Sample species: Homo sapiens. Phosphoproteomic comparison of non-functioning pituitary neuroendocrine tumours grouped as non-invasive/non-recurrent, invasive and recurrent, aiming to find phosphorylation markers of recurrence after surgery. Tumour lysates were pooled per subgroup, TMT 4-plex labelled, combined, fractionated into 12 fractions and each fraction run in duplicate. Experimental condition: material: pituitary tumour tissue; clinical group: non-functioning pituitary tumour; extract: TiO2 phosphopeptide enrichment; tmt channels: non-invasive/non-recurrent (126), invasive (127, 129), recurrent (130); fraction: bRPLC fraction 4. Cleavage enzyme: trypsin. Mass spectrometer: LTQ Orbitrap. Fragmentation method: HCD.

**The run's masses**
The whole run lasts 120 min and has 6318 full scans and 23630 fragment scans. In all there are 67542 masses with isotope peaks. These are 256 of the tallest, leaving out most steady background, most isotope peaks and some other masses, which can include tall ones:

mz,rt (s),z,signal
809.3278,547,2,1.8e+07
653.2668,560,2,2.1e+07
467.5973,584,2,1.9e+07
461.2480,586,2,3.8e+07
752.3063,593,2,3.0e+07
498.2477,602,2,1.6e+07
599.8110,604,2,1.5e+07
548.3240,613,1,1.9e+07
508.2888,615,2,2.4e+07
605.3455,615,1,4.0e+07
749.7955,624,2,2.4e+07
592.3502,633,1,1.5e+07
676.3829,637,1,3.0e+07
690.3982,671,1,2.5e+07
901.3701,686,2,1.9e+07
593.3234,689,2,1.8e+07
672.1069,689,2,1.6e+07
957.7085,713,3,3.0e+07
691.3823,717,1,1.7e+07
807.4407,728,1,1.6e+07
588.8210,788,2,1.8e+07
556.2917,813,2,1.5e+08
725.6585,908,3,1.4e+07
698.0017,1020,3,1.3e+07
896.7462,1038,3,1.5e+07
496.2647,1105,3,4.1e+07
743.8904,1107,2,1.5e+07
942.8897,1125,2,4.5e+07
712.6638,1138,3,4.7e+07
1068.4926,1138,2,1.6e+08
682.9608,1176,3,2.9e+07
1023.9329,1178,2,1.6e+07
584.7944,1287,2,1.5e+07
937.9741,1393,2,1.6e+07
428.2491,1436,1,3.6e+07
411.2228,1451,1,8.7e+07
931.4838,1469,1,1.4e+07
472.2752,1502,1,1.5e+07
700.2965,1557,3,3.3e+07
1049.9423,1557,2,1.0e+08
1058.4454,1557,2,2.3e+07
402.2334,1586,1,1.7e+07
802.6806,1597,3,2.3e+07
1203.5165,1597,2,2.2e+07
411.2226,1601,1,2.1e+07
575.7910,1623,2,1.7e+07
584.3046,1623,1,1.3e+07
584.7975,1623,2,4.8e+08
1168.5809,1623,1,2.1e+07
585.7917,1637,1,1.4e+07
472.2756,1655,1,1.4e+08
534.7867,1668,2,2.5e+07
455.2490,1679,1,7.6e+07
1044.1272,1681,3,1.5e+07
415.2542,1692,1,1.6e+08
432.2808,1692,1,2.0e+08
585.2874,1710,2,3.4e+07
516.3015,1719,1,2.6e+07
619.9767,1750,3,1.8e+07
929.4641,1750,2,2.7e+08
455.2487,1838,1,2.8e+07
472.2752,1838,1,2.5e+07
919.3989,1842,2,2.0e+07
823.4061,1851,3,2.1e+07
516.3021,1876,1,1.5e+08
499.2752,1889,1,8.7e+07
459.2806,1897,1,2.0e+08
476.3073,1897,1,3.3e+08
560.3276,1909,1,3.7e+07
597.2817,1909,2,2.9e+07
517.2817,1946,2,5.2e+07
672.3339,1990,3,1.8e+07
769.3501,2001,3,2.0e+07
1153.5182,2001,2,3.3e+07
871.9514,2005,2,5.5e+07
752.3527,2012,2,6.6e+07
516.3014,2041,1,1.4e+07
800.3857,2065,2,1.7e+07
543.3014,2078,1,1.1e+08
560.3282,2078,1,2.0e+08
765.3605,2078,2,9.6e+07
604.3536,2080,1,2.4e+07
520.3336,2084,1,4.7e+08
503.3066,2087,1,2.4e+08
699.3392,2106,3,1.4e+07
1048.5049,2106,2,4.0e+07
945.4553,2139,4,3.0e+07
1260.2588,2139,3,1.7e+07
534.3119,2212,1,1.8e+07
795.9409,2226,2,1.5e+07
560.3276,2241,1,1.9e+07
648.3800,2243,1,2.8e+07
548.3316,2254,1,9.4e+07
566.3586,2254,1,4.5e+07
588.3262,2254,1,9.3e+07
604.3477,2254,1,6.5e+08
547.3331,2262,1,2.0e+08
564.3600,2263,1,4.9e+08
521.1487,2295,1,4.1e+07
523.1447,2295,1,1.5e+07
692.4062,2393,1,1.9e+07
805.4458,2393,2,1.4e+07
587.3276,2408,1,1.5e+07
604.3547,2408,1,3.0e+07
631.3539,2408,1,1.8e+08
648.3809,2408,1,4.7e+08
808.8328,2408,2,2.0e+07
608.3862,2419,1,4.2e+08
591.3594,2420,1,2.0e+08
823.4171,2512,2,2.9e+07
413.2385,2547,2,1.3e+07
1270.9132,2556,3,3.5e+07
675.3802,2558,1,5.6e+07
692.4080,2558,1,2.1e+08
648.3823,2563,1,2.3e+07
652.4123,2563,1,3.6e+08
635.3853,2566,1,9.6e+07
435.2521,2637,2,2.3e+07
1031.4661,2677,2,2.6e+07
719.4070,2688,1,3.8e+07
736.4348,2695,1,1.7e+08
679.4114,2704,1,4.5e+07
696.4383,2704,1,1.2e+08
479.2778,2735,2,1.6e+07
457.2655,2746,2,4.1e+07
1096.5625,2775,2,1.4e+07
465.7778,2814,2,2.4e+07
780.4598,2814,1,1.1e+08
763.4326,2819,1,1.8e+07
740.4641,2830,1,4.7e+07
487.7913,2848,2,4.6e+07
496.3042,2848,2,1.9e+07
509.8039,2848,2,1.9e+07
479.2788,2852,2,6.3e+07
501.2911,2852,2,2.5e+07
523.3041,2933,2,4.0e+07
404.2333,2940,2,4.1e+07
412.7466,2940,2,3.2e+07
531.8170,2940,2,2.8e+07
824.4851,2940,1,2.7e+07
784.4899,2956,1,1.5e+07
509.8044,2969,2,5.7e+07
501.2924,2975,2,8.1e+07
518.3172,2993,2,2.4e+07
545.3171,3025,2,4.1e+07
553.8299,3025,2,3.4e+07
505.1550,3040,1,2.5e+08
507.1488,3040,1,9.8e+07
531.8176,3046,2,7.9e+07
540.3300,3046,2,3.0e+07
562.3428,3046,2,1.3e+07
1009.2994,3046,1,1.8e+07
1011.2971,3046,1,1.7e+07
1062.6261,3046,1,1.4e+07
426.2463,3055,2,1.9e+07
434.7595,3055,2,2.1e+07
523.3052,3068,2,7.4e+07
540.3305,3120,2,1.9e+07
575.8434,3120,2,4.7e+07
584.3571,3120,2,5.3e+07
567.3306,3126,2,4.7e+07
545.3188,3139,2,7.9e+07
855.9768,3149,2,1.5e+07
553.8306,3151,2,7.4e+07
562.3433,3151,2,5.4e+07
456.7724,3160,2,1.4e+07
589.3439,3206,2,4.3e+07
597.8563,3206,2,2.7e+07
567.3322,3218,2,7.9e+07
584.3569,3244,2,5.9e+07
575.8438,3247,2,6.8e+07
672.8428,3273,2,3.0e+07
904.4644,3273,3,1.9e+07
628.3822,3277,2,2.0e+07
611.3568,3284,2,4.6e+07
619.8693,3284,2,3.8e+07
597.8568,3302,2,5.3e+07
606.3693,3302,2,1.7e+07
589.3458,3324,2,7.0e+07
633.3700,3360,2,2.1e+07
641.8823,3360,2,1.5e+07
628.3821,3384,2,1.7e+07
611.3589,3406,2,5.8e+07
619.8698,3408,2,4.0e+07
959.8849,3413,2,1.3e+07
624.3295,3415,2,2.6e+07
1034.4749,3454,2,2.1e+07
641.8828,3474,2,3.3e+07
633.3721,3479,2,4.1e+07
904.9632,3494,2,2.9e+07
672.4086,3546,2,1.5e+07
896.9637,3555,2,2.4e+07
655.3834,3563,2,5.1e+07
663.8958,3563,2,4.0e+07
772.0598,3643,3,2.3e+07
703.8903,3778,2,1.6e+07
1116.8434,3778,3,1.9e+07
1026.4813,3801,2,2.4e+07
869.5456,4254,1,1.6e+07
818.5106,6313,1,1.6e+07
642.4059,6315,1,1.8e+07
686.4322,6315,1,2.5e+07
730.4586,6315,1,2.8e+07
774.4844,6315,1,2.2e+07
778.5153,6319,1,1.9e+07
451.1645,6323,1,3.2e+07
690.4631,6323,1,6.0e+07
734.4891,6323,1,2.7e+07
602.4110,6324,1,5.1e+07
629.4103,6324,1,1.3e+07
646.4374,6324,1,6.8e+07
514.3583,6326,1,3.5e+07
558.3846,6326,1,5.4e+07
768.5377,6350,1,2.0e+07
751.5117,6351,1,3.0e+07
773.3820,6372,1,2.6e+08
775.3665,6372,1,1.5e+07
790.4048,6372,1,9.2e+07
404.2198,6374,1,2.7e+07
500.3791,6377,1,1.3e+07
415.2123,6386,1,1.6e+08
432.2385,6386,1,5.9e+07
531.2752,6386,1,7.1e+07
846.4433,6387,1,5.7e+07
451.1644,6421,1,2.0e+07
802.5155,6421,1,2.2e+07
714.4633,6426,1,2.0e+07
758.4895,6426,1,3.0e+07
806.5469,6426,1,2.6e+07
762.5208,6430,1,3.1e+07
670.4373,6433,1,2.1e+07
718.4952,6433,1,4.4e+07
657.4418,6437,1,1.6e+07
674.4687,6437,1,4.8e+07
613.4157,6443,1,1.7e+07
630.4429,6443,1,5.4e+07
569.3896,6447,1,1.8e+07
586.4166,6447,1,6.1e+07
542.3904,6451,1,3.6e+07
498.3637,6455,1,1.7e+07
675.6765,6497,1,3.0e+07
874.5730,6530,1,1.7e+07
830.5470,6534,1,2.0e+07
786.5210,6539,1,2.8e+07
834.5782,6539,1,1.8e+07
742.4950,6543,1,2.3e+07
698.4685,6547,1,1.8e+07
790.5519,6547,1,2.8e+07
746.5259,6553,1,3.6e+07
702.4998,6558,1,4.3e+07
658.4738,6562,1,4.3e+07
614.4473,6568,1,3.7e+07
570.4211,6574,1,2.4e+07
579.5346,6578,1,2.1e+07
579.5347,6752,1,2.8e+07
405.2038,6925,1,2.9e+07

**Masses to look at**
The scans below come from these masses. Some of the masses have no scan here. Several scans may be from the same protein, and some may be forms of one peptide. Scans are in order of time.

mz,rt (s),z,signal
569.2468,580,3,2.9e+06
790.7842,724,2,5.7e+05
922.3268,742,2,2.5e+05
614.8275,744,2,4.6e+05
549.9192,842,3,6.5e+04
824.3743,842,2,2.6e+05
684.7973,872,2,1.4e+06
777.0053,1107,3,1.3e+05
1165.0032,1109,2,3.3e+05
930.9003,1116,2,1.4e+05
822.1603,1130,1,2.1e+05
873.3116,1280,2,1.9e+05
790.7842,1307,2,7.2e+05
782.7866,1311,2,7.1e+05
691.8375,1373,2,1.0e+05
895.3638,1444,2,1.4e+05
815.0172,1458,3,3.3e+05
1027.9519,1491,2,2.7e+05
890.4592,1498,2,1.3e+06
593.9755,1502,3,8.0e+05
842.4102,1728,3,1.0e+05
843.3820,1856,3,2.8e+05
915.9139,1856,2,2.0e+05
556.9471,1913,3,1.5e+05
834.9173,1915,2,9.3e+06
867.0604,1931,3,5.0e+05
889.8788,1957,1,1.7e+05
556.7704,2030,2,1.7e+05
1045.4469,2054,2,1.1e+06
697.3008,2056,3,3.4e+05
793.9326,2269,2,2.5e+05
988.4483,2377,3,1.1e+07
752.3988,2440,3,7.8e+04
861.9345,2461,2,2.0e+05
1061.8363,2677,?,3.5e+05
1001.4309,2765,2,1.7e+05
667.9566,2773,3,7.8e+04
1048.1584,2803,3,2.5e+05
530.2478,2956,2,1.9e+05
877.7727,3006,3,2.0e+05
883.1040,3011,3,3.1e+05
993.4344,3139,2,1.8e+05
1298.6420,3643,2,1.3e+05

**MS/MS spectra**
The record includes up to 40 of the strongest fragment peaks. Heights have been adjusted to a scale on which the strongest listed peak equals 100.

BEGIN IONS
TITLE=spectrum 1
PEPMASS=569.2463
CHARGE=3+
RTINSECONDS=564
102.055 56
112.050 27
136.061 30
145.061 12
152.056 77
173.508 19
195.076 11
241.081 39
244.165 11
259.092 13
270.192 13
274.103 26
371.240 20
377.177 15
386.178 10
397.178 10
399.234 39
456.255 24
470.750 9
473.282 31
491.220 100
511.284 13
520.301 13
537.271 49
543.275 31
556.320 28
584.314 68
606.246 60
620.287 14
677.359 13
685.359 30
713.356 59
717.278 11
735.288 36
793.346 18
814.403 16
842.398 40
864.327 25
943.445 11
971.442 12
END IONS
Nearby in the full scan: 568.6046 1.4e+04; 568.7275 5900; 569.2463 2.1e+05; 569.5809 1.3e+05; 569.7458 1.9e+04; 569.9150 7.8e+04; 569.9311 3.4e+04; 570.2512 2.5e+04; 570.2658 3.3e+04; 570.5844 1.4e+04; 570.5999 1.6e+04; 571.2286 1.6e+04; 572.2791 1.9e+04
Match: no confident match

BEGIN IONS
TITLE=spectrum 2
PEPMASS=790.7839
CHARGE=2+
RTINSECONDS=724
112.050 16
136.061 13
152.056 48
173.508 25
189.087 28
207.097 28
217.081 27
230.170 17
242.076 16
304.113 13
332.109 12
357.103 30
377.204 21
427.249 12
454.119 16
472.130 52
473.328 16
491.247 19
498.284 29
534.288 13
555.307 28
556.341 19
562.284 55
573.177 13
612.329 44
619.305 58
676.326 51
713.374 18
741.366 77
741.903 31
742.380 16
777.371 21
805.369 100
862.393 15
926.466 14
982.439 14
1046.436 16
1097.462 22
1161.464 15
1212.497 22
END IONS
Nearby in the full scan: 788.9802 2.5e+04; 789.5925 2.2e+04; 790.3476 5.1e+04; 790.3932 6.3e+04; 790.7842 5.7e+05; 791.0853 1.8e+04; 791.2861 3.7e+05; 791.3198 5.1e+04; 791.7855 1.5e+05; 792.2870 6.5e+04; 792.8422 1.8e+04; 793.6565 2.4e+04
Match: [+229.1629]-M[+15.9949]GGAGGEGS[+79.9663]DDDTS [confident]
Peak identities:
y2: 207.097
b1: 377.204
b3: 491.247
b4: 562.284
b5: 619.305
b6: 676.326
b7: 805.369
b8: 862.393
y2-H2O: 189.087
y3-H2O: 304.113
b3-CH4SO: 427.249
b4-CH4SO: 498.284
b5-CH4SO: 555.307
b6-CH4SO: 612.329
b7-CH4SO: 741.366
b10-H3PO4: 1046.436
b11-H3PO4: 1161.464
a4: 534.288
a7: 777.371
internal DDT: 332.109
whole tag: 230.170

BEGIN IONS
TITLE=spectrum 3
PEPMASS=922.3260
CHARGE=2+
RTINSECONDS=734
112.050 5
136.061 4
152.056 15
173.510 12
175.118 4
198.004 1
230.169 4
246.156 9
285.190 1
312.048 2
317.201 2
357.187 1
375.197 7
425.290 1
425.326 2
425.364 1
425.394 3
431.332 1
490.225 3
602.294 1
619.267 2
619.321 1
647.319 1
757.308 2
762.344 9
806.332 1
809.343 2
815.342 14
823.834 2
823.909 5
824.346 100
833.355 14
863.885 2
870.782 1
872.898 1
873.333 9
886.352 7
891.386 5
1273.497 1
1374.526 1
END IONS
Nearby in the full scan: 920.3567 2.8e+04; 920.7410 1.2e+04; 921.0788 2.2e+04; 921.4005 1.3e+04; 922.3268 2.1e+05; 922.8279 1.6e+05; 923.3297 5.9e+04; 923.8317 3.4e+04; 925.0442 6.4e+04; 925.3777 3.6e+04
Match: [+229.1629]-SGSGEDES[+79.9663]S[+79.9663]EDEAR [confident]
Peak identities:
y1: 175.118
y2: 246.156
y3: 375.197
y4: 490.225
y5: 619.267
b1: 317.201
b5: 647.319
b6: 762.344
b7: 891.386
y3-H2O: 357.187
a5: 619.321
parent-H3PO4^2: 873.333
whole tag: 230.169

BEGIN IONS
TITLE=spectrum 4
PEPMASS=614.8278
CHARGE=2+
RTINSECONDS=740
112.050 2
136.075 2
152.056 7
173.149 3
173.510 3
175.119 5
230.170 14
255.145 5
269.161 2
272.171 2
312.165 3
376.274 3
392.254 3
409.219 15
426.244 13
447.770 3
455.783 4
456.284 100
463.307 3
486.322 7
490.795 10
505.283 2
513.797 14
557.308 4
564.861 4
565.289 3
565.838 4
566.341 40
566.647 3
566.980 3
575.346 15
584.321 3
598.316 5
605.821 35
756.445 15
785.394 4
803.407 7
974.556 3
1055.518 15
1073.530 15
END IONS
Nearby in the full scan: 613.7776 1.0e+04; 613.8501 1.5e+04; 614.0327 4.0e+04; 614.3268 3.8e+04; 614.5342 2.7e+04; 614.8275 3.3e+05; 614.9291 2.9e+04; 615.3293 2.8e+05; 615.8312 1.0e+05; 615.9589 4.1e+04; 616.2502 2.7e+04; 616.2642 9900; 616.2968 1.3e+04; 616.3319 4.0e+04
Match: no peptide assigned

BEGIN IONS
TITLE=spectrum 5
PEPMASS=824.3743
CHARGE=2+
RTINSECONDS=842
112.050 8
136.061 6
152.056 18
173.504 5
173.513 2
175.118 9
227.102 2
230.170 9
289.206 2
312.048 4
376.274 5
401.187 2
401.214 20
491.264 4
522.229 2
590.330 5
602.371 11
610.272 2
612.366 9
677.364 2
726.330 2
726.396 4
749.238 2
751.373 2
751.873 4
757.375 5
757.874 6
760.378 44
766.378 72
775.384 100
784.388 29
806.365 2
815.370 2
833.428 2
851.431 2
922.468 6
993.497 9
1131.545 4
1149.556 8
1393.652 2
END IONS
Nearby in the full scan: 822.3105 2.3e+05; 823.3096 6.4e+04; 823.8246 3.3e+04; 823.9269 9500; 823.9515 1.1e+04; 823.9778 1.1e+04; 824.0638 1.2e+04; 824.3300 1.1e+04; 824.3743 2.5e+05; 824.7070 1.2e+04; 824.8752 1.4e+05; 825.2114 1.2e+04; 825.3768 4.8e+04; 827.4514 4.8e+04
Match: [+229.1629]-SSSVSSSAASS[+79.9663]PER [probable]; alternatively [+229.1629]-SSSVSSSAAS[+79.9663]SPER [unlikely]
Positional isomers that this scan does not fully resolve.
Peak identities (best match):
y1: 175.118
y3: 401.214
b3: 491.264
b4: 590.330
b5: 677.364
b7: 851.431
b8: 922.468
b9: 993.497
b7-H2O: 833.428
b11-H3PO4: 1149.556
a1: 289.206
parent-H3PO4^2: 775.384
parent-H2O^2: 815.370
whole tag: 230.170

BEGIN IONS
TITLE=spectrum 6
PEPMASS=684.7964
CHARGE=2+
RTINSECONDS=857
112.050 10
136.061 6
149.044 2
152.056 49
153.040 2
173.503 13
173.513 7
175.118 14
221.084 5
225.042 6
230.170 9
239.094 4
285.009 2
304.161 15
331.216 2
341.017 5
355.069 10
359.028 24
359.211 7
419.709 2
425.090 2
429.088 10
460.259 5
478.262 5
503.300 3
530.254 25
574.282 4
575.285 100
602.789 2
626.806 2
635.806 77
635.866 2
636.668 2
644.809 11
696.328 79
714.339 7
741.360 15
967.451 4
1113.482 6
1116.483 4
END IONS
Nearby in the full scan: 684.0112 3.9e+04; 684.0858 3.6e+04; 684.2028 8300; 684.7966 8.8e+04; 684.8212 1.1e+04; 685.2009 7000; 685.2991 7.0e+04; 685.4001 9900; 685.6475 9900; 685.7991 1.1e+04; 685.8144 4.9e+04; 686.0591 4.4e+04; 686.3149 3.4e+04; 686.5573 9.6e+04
Match: [+229.1629]-ETDPS[+79.9663]PEER [likely]
Peak identities:
y1: 175.118
y2: 304.161
y4: 530.254
b1: 359.211
b2: 460.259
b3: 575.285
y6-H3PO4: 696.328
b5-H3PO4: 741.360
b7-H3PO4: 967.451
a1: 331.216
parent-H3PO4^2: 635.806
whole tag: 230.170

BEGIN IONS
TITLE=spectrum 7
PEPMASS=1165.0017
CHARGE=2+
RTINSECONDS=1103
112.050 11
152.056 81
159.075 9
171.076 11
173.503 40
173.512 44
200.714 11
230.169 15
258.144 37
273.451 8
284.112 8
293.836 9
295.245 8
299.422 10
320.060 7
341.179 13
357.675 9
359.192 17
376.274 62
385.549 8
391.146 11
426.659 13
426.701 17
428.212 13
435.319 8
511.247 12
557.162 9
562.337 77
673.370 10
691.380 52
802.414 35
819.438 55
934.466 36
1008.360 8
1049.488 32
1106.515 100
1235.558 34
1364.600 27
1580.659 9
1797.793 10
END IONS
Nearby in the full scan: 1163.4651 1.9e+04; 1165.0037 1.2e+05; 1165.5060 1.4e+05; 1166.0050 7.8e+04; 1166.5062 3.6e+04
Match: TGVTSTSDSEEEGDDQEGEK[+229.1629] [confident]
Peak identities:
y1: 376.274
y3: 562.337
y4: 691.380
y5: 819.438
y6: 934.466
y7: 1049.488
y8: 1106.515
y9: 1235.558
y10: 1364.600
y12: 1580.659
b2: 159.075
b3: 258.144
b4: 359.192
y4-H2O: 673.370
y5-NH3: 802.414
b4-H2O: 341.179
b5-H2O: 428.212
internal STSD: 391.146
whole tag: 230.169

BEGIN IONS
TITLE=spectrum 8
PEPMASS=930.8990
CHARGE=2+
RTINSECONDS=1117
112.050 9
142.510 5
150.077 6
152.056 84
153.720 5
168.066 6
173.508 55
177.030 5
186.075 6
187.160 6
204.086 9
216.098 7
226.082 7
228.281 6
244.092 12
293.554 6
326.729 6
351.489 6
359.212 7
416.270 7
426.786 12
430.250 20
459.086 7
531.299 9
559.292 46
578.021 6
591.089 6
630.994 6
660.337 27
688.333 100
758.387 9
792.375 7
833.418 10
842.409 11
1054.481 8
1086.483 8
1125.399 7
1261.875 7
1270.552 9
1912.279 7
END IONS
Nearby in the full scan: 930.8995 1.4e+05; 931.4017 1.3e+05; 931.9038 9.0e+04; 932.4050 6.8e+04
Match: [+229.1629]-EAEEPGPDSENSQEN [confident]
Peak identities:
b1: 359.212
b2: 430.250
b3: 559.292
b4: 688.333
b6: 842.409
b8: 1054.481
b10: 1270.552
y2-H2O: 244.092
a3: 531.299
a4: 660.337

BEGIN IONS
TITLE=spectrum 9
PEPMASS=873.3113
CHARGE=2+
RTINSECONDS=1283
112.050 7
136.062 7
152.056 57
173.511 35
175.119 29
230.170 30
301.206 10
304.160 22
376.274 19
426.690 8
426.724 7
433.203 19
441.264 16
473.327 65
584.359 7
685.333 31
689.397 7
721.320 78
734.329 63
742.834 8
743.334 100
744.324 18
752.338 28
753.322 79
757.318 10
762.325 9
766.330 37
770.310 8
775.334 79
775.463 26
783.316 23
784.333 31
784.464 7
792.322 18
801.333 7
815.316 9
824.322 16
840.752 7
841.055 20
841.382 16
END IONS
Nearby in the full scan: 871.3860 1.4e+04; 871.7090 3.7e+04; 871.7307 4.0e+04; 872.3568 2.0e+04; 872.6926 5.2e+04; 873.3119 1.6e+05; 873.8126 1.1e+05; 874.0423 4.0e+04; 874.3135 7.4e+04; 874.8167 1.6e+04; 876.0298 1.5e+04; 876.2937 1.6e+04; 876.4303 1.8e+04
Match: [+229.1629]-AAS[+79.9663]EDM[+15.9949]TS[+79.9663]DEER [likely]; alternatively [+229.1629]-AAS[+79.9663]EDM[+15.9949]T[+79.9663]SDEER [unlikely]
Positional isomers that this scan does not fully resolve.
Peak identities (best match):
y1: 175.119
y2: 304.160
y3: 433.203
b1: 301.206
b5: 783.316
b3-H3PO4: 441.264
b5-H3PO4: 685.333
parent-H3PO4^2: 824.322
whole tag: 230.170

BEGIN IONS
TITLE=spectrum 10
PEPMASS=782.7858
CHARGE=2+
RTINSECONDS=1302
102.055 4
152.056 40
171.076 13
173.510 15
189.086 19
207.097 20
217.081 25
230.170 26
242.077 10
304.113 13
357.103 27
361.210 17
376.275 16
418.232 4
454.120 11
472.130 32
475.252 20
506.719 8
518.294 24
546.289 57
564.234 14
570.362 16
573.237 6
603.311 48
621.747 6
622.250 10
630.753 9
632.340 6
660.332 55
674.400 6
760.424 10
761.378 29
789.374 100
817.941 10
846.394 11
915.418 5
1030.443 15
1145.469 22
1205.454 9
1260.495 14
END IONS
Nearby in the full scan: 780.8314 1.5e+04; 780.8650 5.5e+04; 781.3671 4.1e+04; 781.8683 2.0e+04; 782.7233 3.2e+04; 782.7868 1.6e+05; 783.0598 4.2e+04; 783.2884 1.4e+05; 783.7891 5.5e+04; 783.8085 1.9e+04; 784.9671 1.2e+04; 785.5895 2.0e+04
Against scan 2, this peptide measures about 16.00 Da lighter. The peaks in common include scan 2's y2. Shifted by that mass: scan 2's b1 to 361.210, b3 to 475.252, b4 to 546.289, b5 to 603.311, b6 to 660.332.
Match: [+229.1629]-MGGAGGEGS[+79.9663]DDDTS [confident]
Peak identities:
y2: 207.097
b1: 361.210
b2: 418.232
b3: 475.252
b4: 546.289
b5: 603.311
b6: 660.332
b7: 789.374
b8: 846.394
y2-H2O: 189.086
y3-H2O: 304.113
b9-H3PO4: 915.418
b10-H3PO4: 1030.443
b11-H3PO4: 1145.469
b12-H3PO4: 1260.495
a4: 518.294
a6: 632.340
a7: 761.378
internal DT: 217.081
immonium E: 102.055
whole tag: 230.170

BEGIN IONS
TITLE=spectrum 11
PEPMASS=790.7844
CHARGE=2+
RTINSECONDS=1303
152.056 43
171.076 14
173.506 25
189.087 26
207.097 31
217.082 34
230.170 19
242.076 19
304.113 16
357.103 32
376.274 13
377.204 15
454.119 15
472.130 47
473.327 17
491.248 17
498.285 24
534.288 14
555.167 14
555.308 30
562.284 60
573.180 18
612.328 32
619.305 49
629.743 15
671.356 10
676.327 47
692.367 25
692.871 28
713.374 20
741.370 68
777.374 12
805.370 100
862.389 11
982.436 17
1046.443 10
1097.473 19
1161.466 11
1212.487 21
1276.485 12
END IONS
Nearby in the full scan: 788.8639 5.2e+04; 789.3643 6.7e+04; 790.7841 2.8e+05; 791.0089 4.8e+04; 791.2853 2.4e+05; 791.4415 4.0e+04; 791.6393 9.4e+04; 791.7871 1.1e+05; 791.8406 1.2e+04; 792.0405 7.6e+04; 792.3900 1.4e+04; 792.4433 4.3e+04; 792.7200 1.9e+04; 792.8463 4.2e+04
Same precursor as scan 2, but 10 min later. Recurring here: scan 2's b1, b3, b4, b5, b6, b7, b8 and y2.
Match: [+229.1629]-M[+15.9949]GGAGGEGS[+79.9663]DDDTS [confident]
Peak identities:
y2: 207.097
b1: 377.204
b3: 491.248
b4: 562.284
b5: 619.305
b6: 676.327
b7: 805.370
b8: 862.389
y2-H2O: 189.087
y3-H2O: 304.113
b4-CH4SO: 498.285
b5-CH4SO: 555.308
b6-CH4SO: 612.328
b7-CH4SO: 741.370
b10-H3PO4: 1046.443
b11-H3PO4: 1161.466
b12-H3PO4: 1276.485
a4: 534.288
a7: 777.374
whole tag: 230.170

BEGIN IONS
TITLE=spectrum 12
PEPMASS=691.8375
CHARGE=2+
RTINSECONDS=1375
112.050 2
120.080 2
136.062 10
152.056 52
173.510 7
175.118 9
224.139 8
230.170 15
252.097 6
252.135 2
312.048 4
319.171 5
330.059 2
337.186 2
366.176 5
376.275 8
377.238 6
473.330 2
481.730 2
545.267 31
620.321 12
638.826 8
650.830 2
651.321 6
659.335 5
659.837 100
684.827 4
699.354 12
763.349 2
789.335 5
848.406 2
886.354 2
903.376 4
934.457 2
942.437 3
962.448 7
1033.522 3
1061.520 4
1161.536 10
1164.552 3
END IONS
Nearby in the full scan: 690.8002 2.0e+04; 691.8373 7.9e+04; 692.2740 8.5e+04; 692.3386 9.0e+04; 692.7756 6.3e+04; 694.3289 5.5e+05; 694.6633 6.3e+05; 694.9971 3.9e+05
Match: [+229.1629]-FQDGGNNVM[+15.9949]R [probable]
Peak identities:
y1: 175.118
y7: 763.349
b1: 377.238
b3: 620.321
b6: 848.406
b7: 962.448
b8: 1061.520
y7-CH4SO: 699.354
y9-CH4SO: 942.437
b4-H2O: 659.335
a7: 934.457
a8: 1033.522
parent-CH4SO^2: 659.837
immonium F: 120.080
whole tag: 230.170

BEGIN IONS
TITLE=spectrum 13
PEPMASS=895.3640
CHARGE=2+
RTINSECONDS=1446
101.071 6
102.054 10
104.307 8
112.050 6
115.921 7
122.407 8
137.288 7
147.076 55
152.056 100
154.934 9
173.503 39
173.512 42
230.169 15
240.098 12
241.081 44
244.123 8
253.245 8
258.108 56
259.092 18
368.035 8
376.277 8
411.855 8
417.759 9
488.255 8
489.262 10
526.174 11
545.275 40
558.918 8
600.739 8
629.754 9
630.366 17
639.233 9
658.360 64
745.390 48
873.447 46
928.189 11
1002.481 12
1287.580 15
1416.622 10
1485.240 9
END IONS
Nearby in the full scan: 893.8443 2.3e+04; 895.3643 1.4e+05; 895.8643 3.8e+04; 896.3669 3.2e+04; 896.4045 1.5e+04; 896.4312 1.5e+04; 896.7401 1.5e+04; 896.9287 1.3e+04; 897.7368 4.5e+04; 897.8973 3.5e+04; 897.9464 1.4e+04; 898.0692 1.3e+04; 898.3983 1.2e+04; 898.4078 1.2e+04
Match: [+229.1629]-EEGISQESS[+79.9663]EEEQ [possible]; alternatively [+229.1629]-EEGISQES[+79.9663]SEEEQ [possible]
Positional isomers that this scan does not fully resolve.
Peak identities (best match):
y1: 147.076
b2: 488.255
b3: 545.275
b4: 658.360
b5: 745.390
b6: 873.447
b7: 1002.481
y2-H2O: 258.108
y2-NH3: 259.092
b10-H3PO4: 1287.580
b11-H3PO4: 1416.622
a4: 630.366
immonium Q: 101.071
immonium E: 102.054
whole tag: 230.169

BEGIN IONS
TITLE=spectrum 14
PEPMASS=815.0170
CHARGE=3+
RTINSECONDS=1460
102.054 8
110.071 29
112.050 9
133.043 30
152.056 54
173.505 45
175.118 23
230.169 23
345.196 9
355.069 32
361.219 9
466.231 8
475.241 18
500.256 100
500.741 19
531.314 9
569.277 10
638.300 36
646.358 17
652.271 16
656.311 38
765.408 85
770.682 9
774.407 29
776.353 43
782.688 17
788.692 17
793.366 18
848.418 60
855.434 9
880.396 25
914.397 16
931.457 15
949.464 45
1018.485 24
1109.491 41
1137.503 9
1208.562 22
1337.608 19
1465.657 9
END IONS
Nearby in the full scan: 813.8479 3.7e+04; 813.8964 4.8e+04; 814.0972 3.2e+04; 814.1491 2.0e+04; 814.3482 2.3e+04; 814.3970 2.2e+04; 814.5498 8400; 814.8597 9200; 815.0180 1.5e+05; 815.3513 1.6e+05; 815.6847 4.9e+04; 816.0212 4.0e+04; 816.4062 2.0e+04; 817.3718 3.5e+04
Match: [+229.1629]-DLSTSDTC[+57.0215]VEQSHSS[+79.9663]PGGGGR [probable]
Peak identities:
y1: 175.118
y6: 500.256
b1: 345.196
b4: 646.358
b6: 848.418
b7: 949.464
b8: 1109.491
b9: 1208.562
b10: 1337.608
b11: 1465.657
y7-H3PO4: 569.277
y8-H3PO4: 656.311
y9-H3PO4: 793.366
y10-H3PO4: 880.396
y12-H3PO4: 1137.503
b7-H2O: 931.457
immonium E: 102.054
immonium H: 110.071
immonium C(cam): 133.043
whole tag: 230.169

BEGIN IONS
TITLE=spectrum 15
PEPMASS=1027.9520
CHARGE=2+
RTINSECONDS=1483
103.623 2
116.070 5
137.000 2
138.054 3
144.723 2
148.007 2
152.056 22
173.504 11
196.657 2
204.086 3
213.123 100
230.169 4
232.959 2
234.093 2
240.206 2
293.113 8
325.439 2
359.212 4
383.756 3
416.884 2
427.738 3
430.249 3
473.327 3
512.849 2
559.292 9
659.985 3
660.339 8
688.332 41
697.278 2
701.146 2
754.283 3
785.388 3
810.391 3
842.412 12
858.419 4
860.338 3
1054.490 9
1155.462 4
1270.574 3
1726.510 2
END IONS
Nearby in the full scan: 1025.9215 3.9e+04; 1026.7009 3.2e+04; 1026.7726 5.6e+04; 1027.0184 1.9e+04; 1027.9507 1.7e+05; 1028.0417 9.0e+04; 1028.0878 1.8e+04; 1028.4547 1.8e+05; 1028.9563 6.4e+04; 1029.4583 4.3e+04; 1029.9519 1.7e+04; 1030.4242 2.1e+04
Against scan 8, this peptide measures about 194.11 Da heavier. Shared peaks include scan 8's b1, b2, b3, b4, b6, b8 and b10.
Match: [+229.1629]-EAEEPGPDSENSQENPP [confident]
Peak identities:
y1: 116.070
y2: 213.123
b1: 359.212
b2: 430.249
b3: 559.292
b4: 688.332
b5: 785.388
b6: 842.412
b8: 1054.490
b10: 1270.574
a4: 660.339
whole tag: 230.169

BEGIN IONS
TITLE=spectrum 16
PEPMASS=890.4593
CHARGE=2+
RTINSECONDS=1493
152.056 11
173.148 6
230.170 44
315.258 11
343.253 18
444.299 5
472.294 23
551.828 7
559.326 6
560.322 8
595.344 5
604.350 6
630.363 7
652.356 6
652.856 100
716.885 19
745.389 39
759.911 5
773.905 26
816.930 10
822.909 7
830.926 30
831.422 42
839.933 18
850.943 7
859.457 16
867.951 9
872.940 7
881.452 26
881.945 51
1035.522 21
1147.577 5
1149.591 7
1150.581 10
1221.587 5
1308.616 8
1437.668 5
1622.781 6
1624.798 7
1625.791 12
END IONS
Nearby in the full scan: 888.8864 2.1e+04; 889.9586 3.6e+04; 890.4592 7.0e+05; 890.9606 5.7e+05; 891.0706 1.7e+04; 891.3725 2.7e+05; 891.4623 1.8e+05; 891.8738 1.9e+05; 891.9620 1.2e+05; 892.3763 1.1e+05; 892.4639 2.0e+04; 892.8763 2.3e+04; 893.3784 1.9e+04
Match: [+229.1629]-LESADK[+229.1629]SDQNNT [confident]
Peak identities:
y7: 1035.522
y9: 1221.587
y10: 1308.616
y11: 1437.668
b1: 343.253
b2: 472.294
b3: 559.326
b4: 630.363
b5: 745.389
b6^2: 551.828
b7^2: 595.344
b8^2: 652.856
b9^2: 716.885
b10^2: 773.905
b11^2: 830.926
a1: 315.258
a2: 444.299
parent-H2O^2: 881.452
parent-NH3^2: 881.945
internal DK[+229.1629]S: 560.322
whole tag: 230.170
b11^2 isotope: 831.422

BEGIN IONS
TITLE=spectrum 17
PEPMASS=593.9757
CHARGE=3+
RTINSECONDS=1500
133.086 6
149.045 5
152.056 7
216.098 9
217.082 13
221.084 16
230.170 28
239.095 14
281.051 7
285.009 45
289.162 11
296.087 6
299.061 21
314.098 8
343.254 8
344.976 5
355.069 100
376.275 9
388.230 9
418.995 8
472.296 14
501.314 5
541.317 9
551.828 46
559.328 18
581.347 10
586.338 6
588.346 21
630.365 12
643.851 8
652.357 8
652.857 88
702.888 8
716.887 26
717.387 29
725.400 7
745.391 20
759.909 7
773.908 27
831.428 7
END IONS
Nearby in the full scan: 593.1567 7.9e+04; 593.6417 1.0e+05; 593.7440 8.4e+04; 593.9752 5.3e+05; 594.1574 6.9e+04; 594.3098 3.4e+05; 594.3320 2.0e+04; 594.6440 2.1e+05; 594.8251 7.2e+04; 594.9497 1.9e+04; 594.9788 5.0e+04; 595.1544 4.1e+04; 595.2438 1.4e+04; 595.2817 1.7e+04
The same neutral mass as scan 16, in a different charge state and at about the same time. The peaks in common include scan 16's b2, b3, b4, b5, b6^2, b8^2, b9^2 and b10^2.
Match: [+229.1629]-LESADK[+229.1629]SDQNNT [confident]
Peak identities:
b1: 343.254
b2: 472.296
b3: 559.328
b4: 630.365
b5: 745.391
b6^2: 551.828
b8^2: 652.857
b9^2: 716.887
b10^2: 773.908
y2-H2O: 216.098
y2-NH3: 217.082
b3-H2O: 541.317
b7-H2O^2: 586.338
b8-H2O^2: 643.851
whole tag: 230.170
b9^2 isotope: 717.387

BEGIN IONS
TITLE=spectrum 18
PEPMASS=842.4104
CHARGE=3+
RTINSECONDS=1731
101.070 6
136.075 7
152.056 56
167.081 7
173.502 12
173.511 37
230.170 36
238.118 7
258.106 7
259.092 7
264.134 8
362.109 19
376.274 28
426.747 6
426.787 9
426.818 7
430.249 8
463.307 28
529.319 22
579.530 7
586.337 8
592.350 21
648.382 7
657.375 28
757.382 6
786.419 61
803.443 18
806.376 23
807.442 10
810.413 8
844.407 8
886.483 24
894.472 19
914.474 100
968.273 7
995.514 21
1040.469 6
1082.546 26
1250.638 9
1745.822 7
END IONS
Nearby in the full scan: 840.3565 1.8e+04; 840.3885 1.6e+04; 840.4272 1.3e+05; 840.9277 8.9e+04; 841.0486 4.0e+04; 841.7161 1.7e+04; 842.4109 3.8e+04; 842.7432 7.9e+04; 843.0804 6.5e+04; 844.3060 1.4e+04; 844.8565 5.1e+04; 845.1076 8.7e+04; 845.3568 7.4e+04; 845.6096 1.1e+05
Match: [+229.1629]-EAVGAEQPPS[+79.9663]PASTSSQESK[+229.1629] [confident]
Peak identities:
y1: 376.274
y2: 463.307
y3: 592.350
y5: 807.442
y6: 894.472
y7: 995.514
y8: 1082.546
y10: 1250.638
y13^2: 806.376
b2: 430.249
b3: 529.319
b4: 586.337
b5: 657.375
b6: 786.419
b7: 914.474
y13-H3PO4^2: 757.382
a7: 886.483
internal EQ: 258.106
internal PPS[+79.9663]: 362.109
immonium Q: 101.070
whole tag: 230.170

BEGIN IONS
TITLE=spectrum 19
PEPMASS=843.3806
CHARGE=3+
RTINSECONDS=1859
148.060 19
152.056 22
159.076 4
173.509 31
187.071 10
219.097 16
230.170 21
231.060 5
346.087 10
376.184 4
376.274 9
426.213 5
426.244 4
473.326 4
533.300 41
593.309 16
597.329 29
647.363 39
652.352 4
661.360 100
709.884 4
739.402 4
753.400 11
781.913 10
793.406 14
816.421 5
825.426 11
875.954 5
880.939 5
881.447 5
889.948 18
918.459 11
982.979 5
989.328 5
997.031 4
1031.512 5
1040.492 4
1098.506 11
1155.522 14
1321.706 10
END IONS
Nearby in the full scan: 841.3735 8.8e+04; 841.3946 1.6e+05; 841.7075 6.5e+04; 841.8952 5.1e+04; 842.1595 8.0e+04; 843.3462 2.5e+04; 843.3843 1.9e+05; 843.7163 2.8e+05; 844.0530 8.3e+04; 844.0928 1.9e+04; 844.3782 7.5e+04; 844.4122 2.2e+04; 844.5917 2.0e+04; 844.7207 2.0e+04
Match: [+229.1629]-FTDK[+229.1629]DQQPSGSEGEDDDAE [confident]
Peak identities:
y1: 148.060
y2: 219.097
b3: 593.309
b5^2: 533.300
b6^2: 597.329
b7: 1321.706
b7^2: 661.360
b8^2: 709.884
b9^2: 753.400
b10^2: 781.913
b11^2: 825.426
b12^2: 889.948
b13^2: 918.459
b14^2: 982.979
b15^2: 1040.492
b17^2: 1155.522
b7-H2O^2: 652.352
b11-H2O^2: 816.421
b12-H2O^2: 880.939
internal EG-CO: 159.076
internal EG: 187.071
internal DD: 231.060
internal DDD: 346.087
whole tag: 230.170
b12-H2O^2 isotope: 881.447

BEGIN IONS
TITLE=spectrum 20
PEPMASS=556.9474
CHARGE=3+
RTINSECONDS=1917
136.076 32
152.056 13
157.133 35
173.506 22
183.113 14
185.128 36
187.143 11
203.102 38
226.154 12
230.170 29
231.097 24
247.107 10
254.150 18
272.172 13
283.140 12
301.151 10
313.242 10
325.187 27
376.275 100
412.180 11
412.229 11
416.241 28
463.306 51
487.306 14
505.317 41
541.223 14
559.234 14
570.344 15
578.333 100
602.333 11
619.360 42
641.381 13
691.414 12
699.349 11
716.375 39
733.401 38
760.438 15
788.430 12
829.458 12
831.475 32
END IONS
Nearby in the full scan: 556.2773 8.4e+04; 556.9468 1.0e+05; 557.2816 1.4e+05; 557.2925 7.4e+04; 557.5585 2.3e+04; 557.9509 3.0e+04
Match: TEGDGVYTLNNEK[+229.1629] [confident]
Peak identities:
y1: 376.275
y2: 505.317
y3: 619.360
y4: 733.401
b2: 231.097
b6: 559.234
y2-H2O: 487.306
y3-NH3: 602.333
y4-NH3: 716.375
y5-NH3: 829.458
b6-H2O: 541.223
a2: 203.102
immonium Y: 136.076
whole tag: 230.170

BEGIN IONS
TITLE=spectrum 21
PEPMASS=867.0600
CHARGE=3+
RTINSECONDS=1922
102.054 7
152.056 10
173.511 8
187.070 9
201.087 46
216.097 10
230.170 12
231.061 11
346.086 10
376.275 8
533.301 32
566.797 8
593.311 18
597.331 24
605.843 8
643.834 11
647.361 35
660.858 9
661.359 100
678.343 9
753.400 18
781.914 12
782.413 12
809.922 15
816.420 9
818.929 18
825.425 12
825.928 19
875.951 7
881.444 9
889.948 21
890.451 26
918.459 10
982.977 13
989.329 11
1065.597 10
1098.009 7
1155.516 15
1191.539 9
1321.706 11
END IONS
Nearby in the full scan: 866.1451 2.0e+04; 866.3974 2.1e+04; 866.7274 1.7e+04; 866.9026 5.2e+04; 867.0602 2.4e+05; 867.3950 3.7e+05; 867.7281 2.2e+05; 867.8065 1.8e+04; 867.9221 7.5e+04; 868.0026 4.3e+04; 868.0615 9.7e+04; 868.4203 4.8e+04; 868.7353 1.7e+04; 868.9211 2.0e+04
Relative to scan 19, this peptide measures about 71.04 Da heavier. The peaks in common include that scan's b7^2, b9^2, b10^2, b11^2, b12^2, b13^2, b14^2 and b17^2.
Match: [+229.1629]-FTDK[+229.1629]DQQPSGSEGEDDDAEA [confident]
Peak identities:
b3: 593.311
b5: 1065.597
b5^2: 533.301
b6^2: 597.331
b7: 1321.706
b7^2: 661.359
b9^2: 753.400
b10^2: 781.914
b11^2: 825.425
b12^2: 889.948
b13^2: 918.459
b14^2: 982.977
b16^2: 1098.009
b17^2: 1155.516
y2-H2O: 201.087
b11-H2O^2: 816.420
b12-NH3^2: 881.444
internal EG: 187.070
internal DD: 231.061
internal DDD: 346.086
immonium E: 102.054
whole tag: 230.170
b10^2 isotope: 782.413
b11^2 isotope: 825.928
b12^2 isotope: 890.451

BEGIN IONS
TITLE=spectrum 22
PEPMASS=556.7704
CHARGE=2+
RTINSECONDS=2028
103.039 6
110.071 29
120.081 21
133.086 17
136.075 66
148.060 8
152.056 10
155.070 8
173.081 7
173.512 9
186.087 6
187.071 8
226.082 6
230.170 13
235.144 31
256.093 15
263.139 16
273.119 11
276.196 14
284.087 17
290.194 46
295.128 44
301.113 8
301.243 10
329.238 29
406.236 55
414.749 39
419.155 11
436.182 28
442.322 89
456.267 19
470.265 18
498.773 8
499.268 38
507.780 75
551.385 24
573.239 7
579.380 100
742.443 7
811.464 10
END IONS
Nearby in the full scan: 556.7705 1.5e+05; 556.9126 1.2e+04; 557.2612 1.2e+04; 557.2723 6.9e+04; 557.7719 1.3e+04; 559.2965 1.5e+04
Match: [+229.1629]-VLHYS[+79.9663]QG [confident]
Peak identities:
b1: 329.238
b2: 442.322
b3: 579.380
b4: 742.443
y2-H2O: 186.087
y2-NH3: 187.071
y3-H3PO4: 273.119
y4-H3PO4: 436.182
y5-H3PO4: 573.239
b5-H3PO4: 811.464
b5-H3PO4^2: 406.236
b6-H3PO4^2: 470.265
a1: 301.243
a3: 551.385
parent-H3PO4^2: 507.780
immonium H: 110.071
immonium Y: 136.075
whole tag: 230.170

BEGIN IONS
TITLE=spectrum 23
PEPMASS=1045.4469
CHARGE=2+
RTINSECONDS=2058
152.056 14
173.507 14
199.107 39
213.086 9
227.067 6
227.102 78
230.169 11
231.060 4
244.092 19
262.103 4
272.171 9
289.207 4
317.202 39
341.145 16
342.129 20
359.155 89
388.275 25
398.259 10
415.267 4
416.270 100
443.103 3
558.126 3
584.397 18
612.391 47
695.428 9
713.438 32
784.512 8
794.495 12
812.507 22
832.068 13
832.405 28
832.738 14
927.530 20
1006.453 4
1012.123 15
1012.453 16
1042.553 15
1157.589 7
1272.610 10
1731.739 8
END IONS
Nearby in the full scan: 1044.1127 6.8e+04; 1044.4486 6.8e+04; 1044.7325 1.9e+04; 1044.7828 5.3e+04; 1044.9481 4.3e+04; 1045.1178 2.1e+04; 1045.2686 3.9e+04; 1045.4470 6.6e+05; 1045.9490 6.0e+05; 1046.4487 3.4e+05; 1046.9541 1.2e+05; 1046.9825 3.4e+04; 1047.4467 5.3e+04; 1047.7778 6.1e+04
Match: [+229.1629]-SVPVTVDDDDDDNDPEN [confident]
Peak identities:
y2: 262.103
y3: 359.155
b1: 317.202
b2: 416.270
b4: 612.391
b5: 713.438
b6: 812.507
b7: 927.530
b8: 1042.553
b9: 1157.589
b10: 1272.610
b14: 1731.739
y2-H2O: 244.092
y3-H2O: 341.145
y3-NH3: 342.129
b2-H2O: 398.259
b5-H2O: 695.428
b6-H2O: 794.495
a1: 289.207
a2: 388.275
a4: 584.397
a6: 784.512
internal PE-CO: 199.107
internal DP: 213.086
internal PE: 227.102
internal DD: 231.060
whole tag: 230.169

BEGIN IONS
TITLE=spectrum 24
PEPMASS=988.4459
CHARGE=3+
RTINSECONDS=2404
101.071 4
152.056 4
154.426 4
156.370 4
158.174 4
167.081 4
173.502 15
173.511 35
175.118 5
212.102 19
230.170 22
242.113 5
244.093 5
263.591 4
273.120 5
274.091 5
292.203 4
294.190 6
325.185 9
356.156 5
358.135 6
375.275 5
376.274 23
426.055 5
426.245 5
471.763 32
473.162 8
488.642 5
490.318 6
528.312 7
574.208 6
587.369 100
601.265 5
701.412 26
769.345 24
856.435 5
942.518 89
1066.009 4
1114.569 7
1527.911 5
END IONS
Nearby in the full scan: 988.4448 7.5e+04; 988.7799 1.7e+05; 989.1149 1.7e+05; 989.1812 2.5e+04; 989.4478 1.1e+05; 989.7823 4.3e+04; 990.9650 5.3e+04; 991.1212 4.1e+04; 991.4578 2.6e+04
Match: no reliable match

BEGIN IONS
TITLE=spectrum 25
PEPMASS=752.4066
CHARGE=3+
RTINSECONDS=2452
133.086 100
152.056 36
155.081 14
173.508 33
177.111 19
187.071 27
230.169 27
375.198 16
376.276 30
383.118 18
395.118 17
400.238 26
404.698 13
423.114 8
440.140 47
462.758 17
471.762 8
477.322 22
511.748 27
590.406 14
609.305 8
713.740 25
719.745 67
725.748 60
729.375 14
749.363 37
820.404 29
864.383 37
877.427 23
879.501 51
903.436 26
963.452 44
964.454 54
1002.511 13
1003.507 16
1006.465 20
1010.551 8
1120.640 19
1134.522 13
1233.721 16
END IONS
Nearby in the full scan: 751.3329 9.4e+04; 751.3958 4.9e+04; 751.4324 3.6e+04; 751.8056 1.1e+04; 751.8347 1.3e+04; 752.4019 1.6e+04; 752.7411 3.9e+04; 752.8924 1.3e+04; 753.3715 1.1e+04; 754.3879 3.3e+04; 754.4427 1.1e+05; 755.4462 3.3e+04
Match: [+229.1629]-TS[+79.9663]PGRVDLPGSSTTLTK[+229.1629] [probable]
Peak identities:
y1: 376.276
y2: 477.322
y3: 590.406
y9: 1120.640
y10: 1233.721
y15^2: 879.501
b5^2: 404.698
b7^2: 511.748
b2-H3PO4: 400.238
b7-H3PO4^2: 462.758
parent-H3PO4^3: 719.745
whole tag: 230.169

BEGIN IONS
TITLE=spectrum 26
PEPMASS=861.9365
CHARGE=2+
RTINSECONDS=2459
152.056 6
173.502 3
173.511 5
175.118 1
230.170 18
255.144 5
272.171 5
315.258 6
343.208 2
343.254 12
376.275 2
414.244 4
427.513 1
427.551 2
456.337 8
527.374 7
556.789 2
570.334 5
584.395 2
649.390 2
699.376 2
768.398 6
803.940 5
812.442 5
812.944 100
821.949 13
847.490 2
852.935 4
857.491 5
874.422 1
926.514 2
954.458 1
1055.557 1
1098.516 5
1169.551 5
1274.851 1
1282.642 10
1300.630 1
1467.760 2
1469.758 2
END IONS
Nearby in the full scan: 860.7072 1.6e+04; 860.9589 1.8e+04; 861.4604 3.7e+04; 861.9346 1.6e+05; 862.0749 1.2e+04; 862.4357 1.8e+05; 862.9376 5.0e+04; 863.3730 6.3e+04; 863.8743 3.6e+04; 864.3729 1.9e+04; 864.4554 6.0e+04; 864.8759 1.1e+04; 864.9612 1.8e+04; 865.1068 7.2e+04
Match: [+229.1629]-ILAGSADS[+79.9663]EGVAAPR [confident]
Peak identities:
y1: 175.118
y2: 272.171
y3: 343.208
y4: 414.244
y6: 570.334
y7: 699.376
b1: 343.254
b2: 456.337
b3: 527.374
b4: 584.395
b7: 857.491
y2-NH3: 255.144
y8-H3PO4: 768.398
y10-H3PO4: 954.458
y12-H3PO4: 1098.516
y13-H3PO4: 1169.551
y14-H3PO4: 1282.642
b8-H3PO4: 926.514
b9-H3PO4: 1055.557
a1: 315.258
parent-H3PO4^2: 812.944
parent-H2O^2: 852.935
whole tag: 230.170

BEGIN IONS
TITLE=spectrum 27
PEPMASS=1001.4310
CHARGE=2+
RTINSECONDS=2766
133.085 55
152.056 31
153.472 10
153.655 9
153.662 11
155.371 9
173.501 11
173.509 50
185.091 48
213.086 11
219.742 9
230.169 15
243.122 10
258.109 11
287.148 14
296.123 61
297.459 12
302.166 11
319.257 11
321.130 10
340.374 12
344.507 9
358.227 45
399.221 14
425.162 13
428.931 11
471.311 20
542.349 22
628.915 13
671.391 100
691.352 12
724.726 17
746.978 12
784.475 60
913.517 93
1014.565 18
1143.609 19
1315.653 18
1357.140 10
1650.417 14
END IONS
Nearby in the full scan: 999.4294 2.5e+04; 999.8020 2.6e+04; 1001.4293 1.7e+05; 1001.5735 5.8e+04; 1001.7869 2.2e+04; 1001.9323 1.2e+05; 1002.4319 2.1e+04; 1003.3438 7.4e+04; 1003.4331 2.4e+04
Match: [+229.1629]-QLAELETEDGM[+15.9949]QES[+79.9663]P [confident]
Peak identities:
b1: 358.227
b2: 471.311
b3: 542.349
b4: 671.391
b5: 784.475
b6: 913.517
b7: 1014.565
b8: 1143.609
b10: 1315.653
y2-H3PO4: 185.091
internal QE: 258.109
whole tag: 230.169

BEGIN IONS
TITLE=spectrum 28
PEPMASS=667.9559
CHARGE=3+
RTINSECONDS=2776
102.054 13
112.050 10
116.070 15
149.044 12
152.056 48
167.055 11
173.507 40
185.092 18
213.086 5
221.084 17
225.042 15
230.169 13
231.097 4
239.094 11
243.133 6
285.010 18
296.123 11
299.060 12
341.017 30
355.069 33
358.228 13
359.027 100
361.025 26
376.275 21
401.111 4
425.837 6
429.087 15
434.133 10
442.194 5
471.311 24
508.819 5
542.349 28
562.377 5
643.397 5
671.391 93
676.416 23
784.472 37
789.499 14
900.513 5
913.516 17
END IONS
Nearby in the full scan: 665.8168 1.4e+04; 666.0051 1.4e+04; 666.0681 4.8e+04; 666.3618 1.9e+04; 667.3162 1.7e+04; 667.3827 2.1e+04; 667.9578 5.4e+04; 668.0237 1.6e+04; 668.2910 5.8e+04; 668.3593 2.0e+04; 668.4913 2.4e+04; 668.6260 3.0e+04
Same neutral mass as scan 27, in a different charge state and at about the same time. Shared peaks include scan 27's b1, b2, b3, b4, b5 and b6.
Match: [+229.1629]-QLAELETEDGM[+15.9949]QES[+79.9663]P [probable]; alternatively [+229.1629]-QLAELET[+79.9663]EDGM[+15.9949]QESP [unlikely]
Positional isomers that this scan does not fully resolve.
Peak identities (best match):
y1: 116.070
b1: 358.228
b2: 471.311
b3: 542.349
b4: 671.391
b5: 784.472
b6: 913.516
y2-H3PO4: 185.092
y4-H3PO4: 442.194
a4: 643.397
immonium E: 102.054
whole tag: 230.169

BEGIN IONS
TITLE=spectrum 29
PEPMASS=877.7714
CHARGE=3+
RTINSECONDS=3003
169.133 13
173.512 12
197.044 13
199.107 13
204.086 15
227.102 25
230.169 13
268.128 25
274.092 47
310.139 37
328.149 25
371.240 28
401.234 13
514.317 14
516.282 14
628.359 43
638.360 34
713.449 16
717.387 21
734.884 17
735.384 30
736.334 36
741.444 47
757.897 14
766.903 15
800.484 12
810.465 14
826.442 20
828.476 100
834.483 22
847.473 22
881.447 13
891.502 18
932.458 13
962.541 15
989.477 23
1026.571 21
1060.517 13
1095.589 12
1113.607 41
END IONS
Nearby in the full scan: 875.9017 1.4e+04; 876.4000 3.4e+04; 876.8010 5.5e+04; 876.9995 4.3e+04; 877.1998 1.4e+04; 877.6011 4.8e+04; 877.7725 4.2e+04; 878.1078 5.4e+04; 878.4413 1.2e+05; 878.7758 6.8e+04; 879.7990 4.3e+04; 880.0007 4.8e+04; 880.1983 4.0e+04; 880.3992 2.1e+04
Match: [+229.1629]-GNLNLSPTSPETMAGPVPTS[+79.9663]PVR [probable]
Peak identities:
y3: 371.240
y6: 736.334
y8: 932.458
y9: 989.477
y10: 1060.517
b2: 401.234
b3: 514.317
b4: 628.359
b5: 741.444
b6: 828.476
b8: 1026.571
b9: 1113.607
y6-H3PO4: 638.360
y8-H3PO4: 834.483
y9-H3PO4: 891.502
y10-H3PO4: 962.541
b6-H2O: 810.465
b9-H2O: 1095.589
a5: 713.449
a6: 800.484
internal PT: 199.107
internal PE: 227.102
internal PET-H2O: 310.139
internal PET: 328.149
whole tag: 230.169

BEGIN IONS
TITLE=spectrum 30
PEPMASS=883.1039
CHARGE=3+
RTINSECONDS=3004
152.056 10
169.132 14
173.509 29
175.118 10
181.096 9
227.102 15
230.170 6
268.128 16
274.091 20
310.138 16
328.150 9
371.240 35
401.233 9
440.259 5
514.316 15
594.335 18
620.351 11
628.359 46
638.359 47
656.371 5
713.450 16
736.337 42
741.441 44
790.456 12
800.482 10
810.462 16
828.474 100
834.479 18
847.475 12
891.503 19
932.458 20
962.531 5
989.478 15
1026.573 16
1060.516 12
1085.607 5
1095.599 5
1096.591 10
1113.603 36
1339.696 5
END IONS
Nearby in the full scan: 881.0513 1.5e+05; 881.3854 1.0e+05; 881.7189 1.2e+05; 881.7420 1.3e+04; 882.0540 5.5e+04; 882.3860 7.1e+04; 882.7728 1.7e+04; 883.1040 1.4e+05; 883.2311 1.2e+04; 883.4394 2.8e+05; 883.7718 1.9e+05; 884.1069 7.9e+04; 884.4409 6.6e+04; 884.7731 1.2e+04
Relative to scan 29, this peptide measures about 16.00 Da heavier. The peaks in common include that scan's b6, b8, b9, y3, y6, y8, y9 and y10.
Match: [+229.1629]-GNLNLSPTSPETM[+15.9949]AGPVPTS[+79.9663]PVR [confident]
Peak identities:
y1: 175.118
y3: 371.240
y6: 736.337
y8: 932.458
y9: 989.478
y10: 1060.516
b2: 401.233
b3: 514.316
b4: 628.359
b5: 741.441
b6: 828.474
b8: 1026.573
b9: 1113.603
b11: 1339.696
y4-H3PO4: 440.259
y6-H3PO4: 638.359
y8-H3PO4: 834.479
y9-H3PO4: 891.503
y10-H3PO4: 962.531
b6-H2O: 810.462
b9-H2O: 1095.599
a5: 713.450
a6: 800.482
a9: 1085.607
internal PE: 227.102
internal PET-H2O: 310.138
internal PET: 328.150
whole tag: 230.170

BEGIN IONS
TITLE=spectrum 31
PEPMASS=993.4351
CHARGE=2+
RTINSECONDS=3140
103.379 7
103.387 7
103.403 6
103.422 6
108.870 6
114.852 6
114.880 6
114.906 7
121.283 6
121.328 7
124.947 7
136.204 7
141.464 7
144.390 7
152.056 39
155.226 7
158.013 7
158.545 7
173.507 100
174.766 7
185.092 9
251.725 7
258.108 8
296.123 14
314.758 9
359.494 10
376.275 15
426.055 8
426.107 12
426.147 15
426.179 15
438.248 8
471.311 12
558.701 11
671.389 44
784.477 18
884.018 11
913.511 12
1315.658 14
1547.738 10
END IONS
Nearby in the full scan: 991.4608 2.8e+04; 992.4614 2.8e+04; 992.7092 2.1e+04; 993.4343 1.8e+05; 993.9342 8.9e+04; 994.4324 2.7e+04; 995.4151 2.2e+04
Relative to scan 28, this peptide measures about 15.99 Da lighter. The peaks in common include scan 28's b2, b4, b5 and b6.
Match: [+229.1629]-QLAELETEDGMQES[+79.9663]P [probable]
Peak identities:
b2: 471.311
b4: 671.389
b5: 784.477
b6: 913.511
b10: 1315.658
y2-H3PO4: 185.092

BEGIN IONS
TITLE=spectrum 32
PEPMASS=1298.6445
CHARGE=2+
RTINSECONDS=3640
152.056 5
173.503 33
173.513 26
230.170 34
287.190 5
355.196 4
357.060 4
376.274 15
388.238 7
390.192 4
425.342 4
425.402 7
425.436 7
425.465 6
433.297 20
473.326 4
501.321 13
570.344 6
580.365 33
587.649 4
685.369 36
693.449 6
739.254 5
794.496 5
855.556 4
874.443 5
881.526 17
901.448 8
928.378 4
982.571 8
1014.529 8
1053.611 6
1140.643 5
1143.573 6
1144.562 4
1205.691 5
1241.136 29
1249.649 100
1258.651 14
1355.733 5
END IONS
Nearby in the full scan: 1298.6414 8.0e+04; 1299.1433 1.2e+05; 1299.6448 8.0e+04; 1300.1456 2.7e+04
Match: [+229.1629]-GTLS[+79.9663]DSEIETNSATSTIFGK[+229.1629] [probable]; alternatively [+229.1629]-GTLSDS[+79.9663]EIETNSATSTIFGK[+229.1629] [unlikely]
Positional isomers that this scan does not fully resolve.
Peak identities (best match):
y1: 376.274
y2: 433.297
y3: 580.365
y4: 693.449
y5: 794.496
y6: 881.526
y7: 982.571
y8: 1053.611
y9: 1140.643
y11: 1355.733
b1: 287.190
b2: 388.238
b3: 501.321
b4-H3PO4: 570.344
b5-H3PO4: 685.369
b7-H3PO4: 901.448
b8-H3PO4: 1014.529
b9-H3PO4: 1143.573
a3: 473.326
parent-H3PO4^2: 1249.649
whole tag: 230.170

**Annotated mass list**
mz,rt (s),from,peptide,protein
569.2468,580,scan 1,unassigned,-
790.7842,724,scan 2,[+229.1629]-M[+15.9949]GGAGGEGS[+79.9663]DDDTS,STARD10
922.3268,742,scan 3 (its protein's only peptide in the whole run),[+229.1629]-SGSGEDES[+79.9663]S[+79.9663]EDEAR,PAF1 (rests on one peptide)
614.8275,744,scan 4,unassigned,-
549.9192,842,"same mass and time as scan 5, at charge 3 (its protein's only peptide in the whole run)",[+229.1629]-SSSVSSSAASS[+79.9663]PER (site uncertain),PHIP (rests on one peptide)
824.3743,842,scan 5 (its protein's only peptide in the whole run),[+229.1629]-SSSVSSSAASS[+79.9663]PER (site uncertain),PHIP (rests on one peptide)
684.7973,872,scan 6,[+229.1629]-ETDPS[+79.9663]PEER (uncertain),"EPB41L1, if the peptide is right"
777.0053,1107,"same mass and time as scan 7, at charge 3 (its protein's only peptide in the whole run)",TGVTSTSDSEEEGDDQEGEK[+229.1629],PSIP1 (rests on one peptide)
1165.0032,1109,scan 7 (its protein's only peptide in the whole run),TGVTSTSDSEEEGDDQEGEK[+229.1629],PSIP1 (rests on one peptide)
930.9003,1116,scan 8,[+229.1629]-EAEEPGPDSENSQEN,MADD
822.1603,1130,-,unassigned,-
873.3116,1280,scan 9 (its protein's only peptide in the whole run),[+229.1629]-AAS[+79.9663]EDM[+15.9949]TS[+79.9663]DEER (site uncertain),CIC (rests on one peptide)
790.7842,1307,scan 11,[+229.1629]-M[+15.9949]GGAGGEGS[+79.9663]DDDTS,STARD10
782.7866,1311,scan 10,[+229.1629]-MGGAGGEGS[+79.9663]DDDTS,STARD10
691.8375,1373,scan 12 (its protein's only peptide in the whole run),[+229.1629]-FQDGGNNVM[+15.9949]R,ITPR2 (rests on one peptide)
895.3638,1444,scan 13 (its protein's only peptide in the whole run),[+229.1629]-EEGISQESS[+79.9663]EEEQ (site uncertain),HMGA1 (rests on one peptide)
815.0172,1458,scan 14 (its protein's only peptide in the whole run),[+229.1629]-DLSTSDTC[+57.0215]VEQSHSS[+79.9663]PGGGGR,KCNK3 (rests on one peptide)
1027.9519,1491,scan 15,[+229.1629]-EAEEPGPDSENSQENPP,MADD
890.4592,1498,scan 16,[+229.1629]-LESADK[+229.1629]SDQNNT,THUMPD1
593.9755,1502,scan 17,[+229.1629]-LESADK[+229.1629]SDQNNT,THUMPD1
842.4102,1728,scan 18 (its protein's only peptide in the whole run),[+229.1629]-EAVGAEQPPS[+79.9663]PASTSSQESK[+229.1629],STAC (rests on one peptide)
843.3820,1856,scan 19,[+229.1629]-FTDK[+229.1629]DQQPSGSEGEDDDAE,THUMPD1
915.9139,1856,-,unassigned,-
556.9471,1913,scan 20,TEGDGVYTLNNEK[+229.1629],HP
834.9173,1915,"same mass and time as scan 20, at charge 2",TEGDGVYTLNNEK[+229.1629],HP
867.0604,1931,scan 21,[+229.1629]-FTDK[+229.1629]DQQPSGSEGEDDDAEA,THUMPD1
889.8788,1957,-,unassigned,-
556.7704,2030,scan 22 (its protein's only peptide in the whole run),[+229.1629]-VLHYS[+79.9663]QG,PARP4 (rests on one peptide)
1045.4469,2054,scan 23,[+229.1629]-SVPVTVDDDDDDNDPEN,ATRX
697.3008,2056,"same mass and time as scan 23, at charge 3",[+229.1629]-SVPVTVDDDDDDNDPEN,ATRX
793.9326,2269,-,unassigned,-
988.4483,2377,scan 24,unassigned,-
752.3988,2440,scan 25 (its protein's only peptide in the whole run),[+229.1629]-TS[+79.9663]PGRVDLPGSSTTLTK[+229.1629],SORBS2 (rests on one peptide)
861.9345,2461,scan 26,[+229.1629]-ILAGSADS[+79.9663]EGVAAPR,PCSK1N
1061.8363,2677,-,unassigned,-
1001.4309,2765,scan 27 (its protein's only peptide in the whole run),[+229.1629]-QLAELETEDGM[+15.9949]QES[+79.9663]P,MTMR9 (rests on one peptide)
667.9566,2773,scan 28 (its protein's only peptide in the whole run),[+229.1629]-QLAELETEDGM[+15.9949]QES[+79.9663]P (site uncertain),MTMR9 (rests on one peptide)
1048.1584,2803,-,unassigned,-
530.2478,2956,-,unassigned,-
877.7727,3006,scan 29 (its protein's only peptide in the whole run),[+229.1629]-GNLNLSPTSPETMAGPVPTS[+79.9663]PVR,VPS13B (rests on one peptide)
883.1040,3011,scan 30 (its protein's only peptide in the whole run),[+229.1629]-GNLNLSPTSPETM[+15.9949]AGPVPTS[+79.9663]PVR,VPS13B (rests on one peptide)
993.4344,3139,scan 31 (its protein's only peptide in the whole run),[+229.1629]-QLAELETEDGMQES[+79.9663]P,MTMR9 (rests on one peptide)
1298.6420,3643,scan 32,[+229.1629]-GTLS[+79.9663]DSEIETNSATSTIFGK[+229.1629] (site uncertain),MADD

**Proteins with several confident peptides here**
- Scans 8, 15 and 32: 3 peptides of MAP kinase-activating death domain protein (MADD, Q8WXG6). These scans cover residues 681-697 and 1236-1255 of its 1647 residues.
- Scans 16, 17, 19 and 21: 3 peptides of THUMP domain-containing protein 1 (THUMPD1, Q9NXG2). These scans cover residues 78-97 and 289-300 of its 353 residues.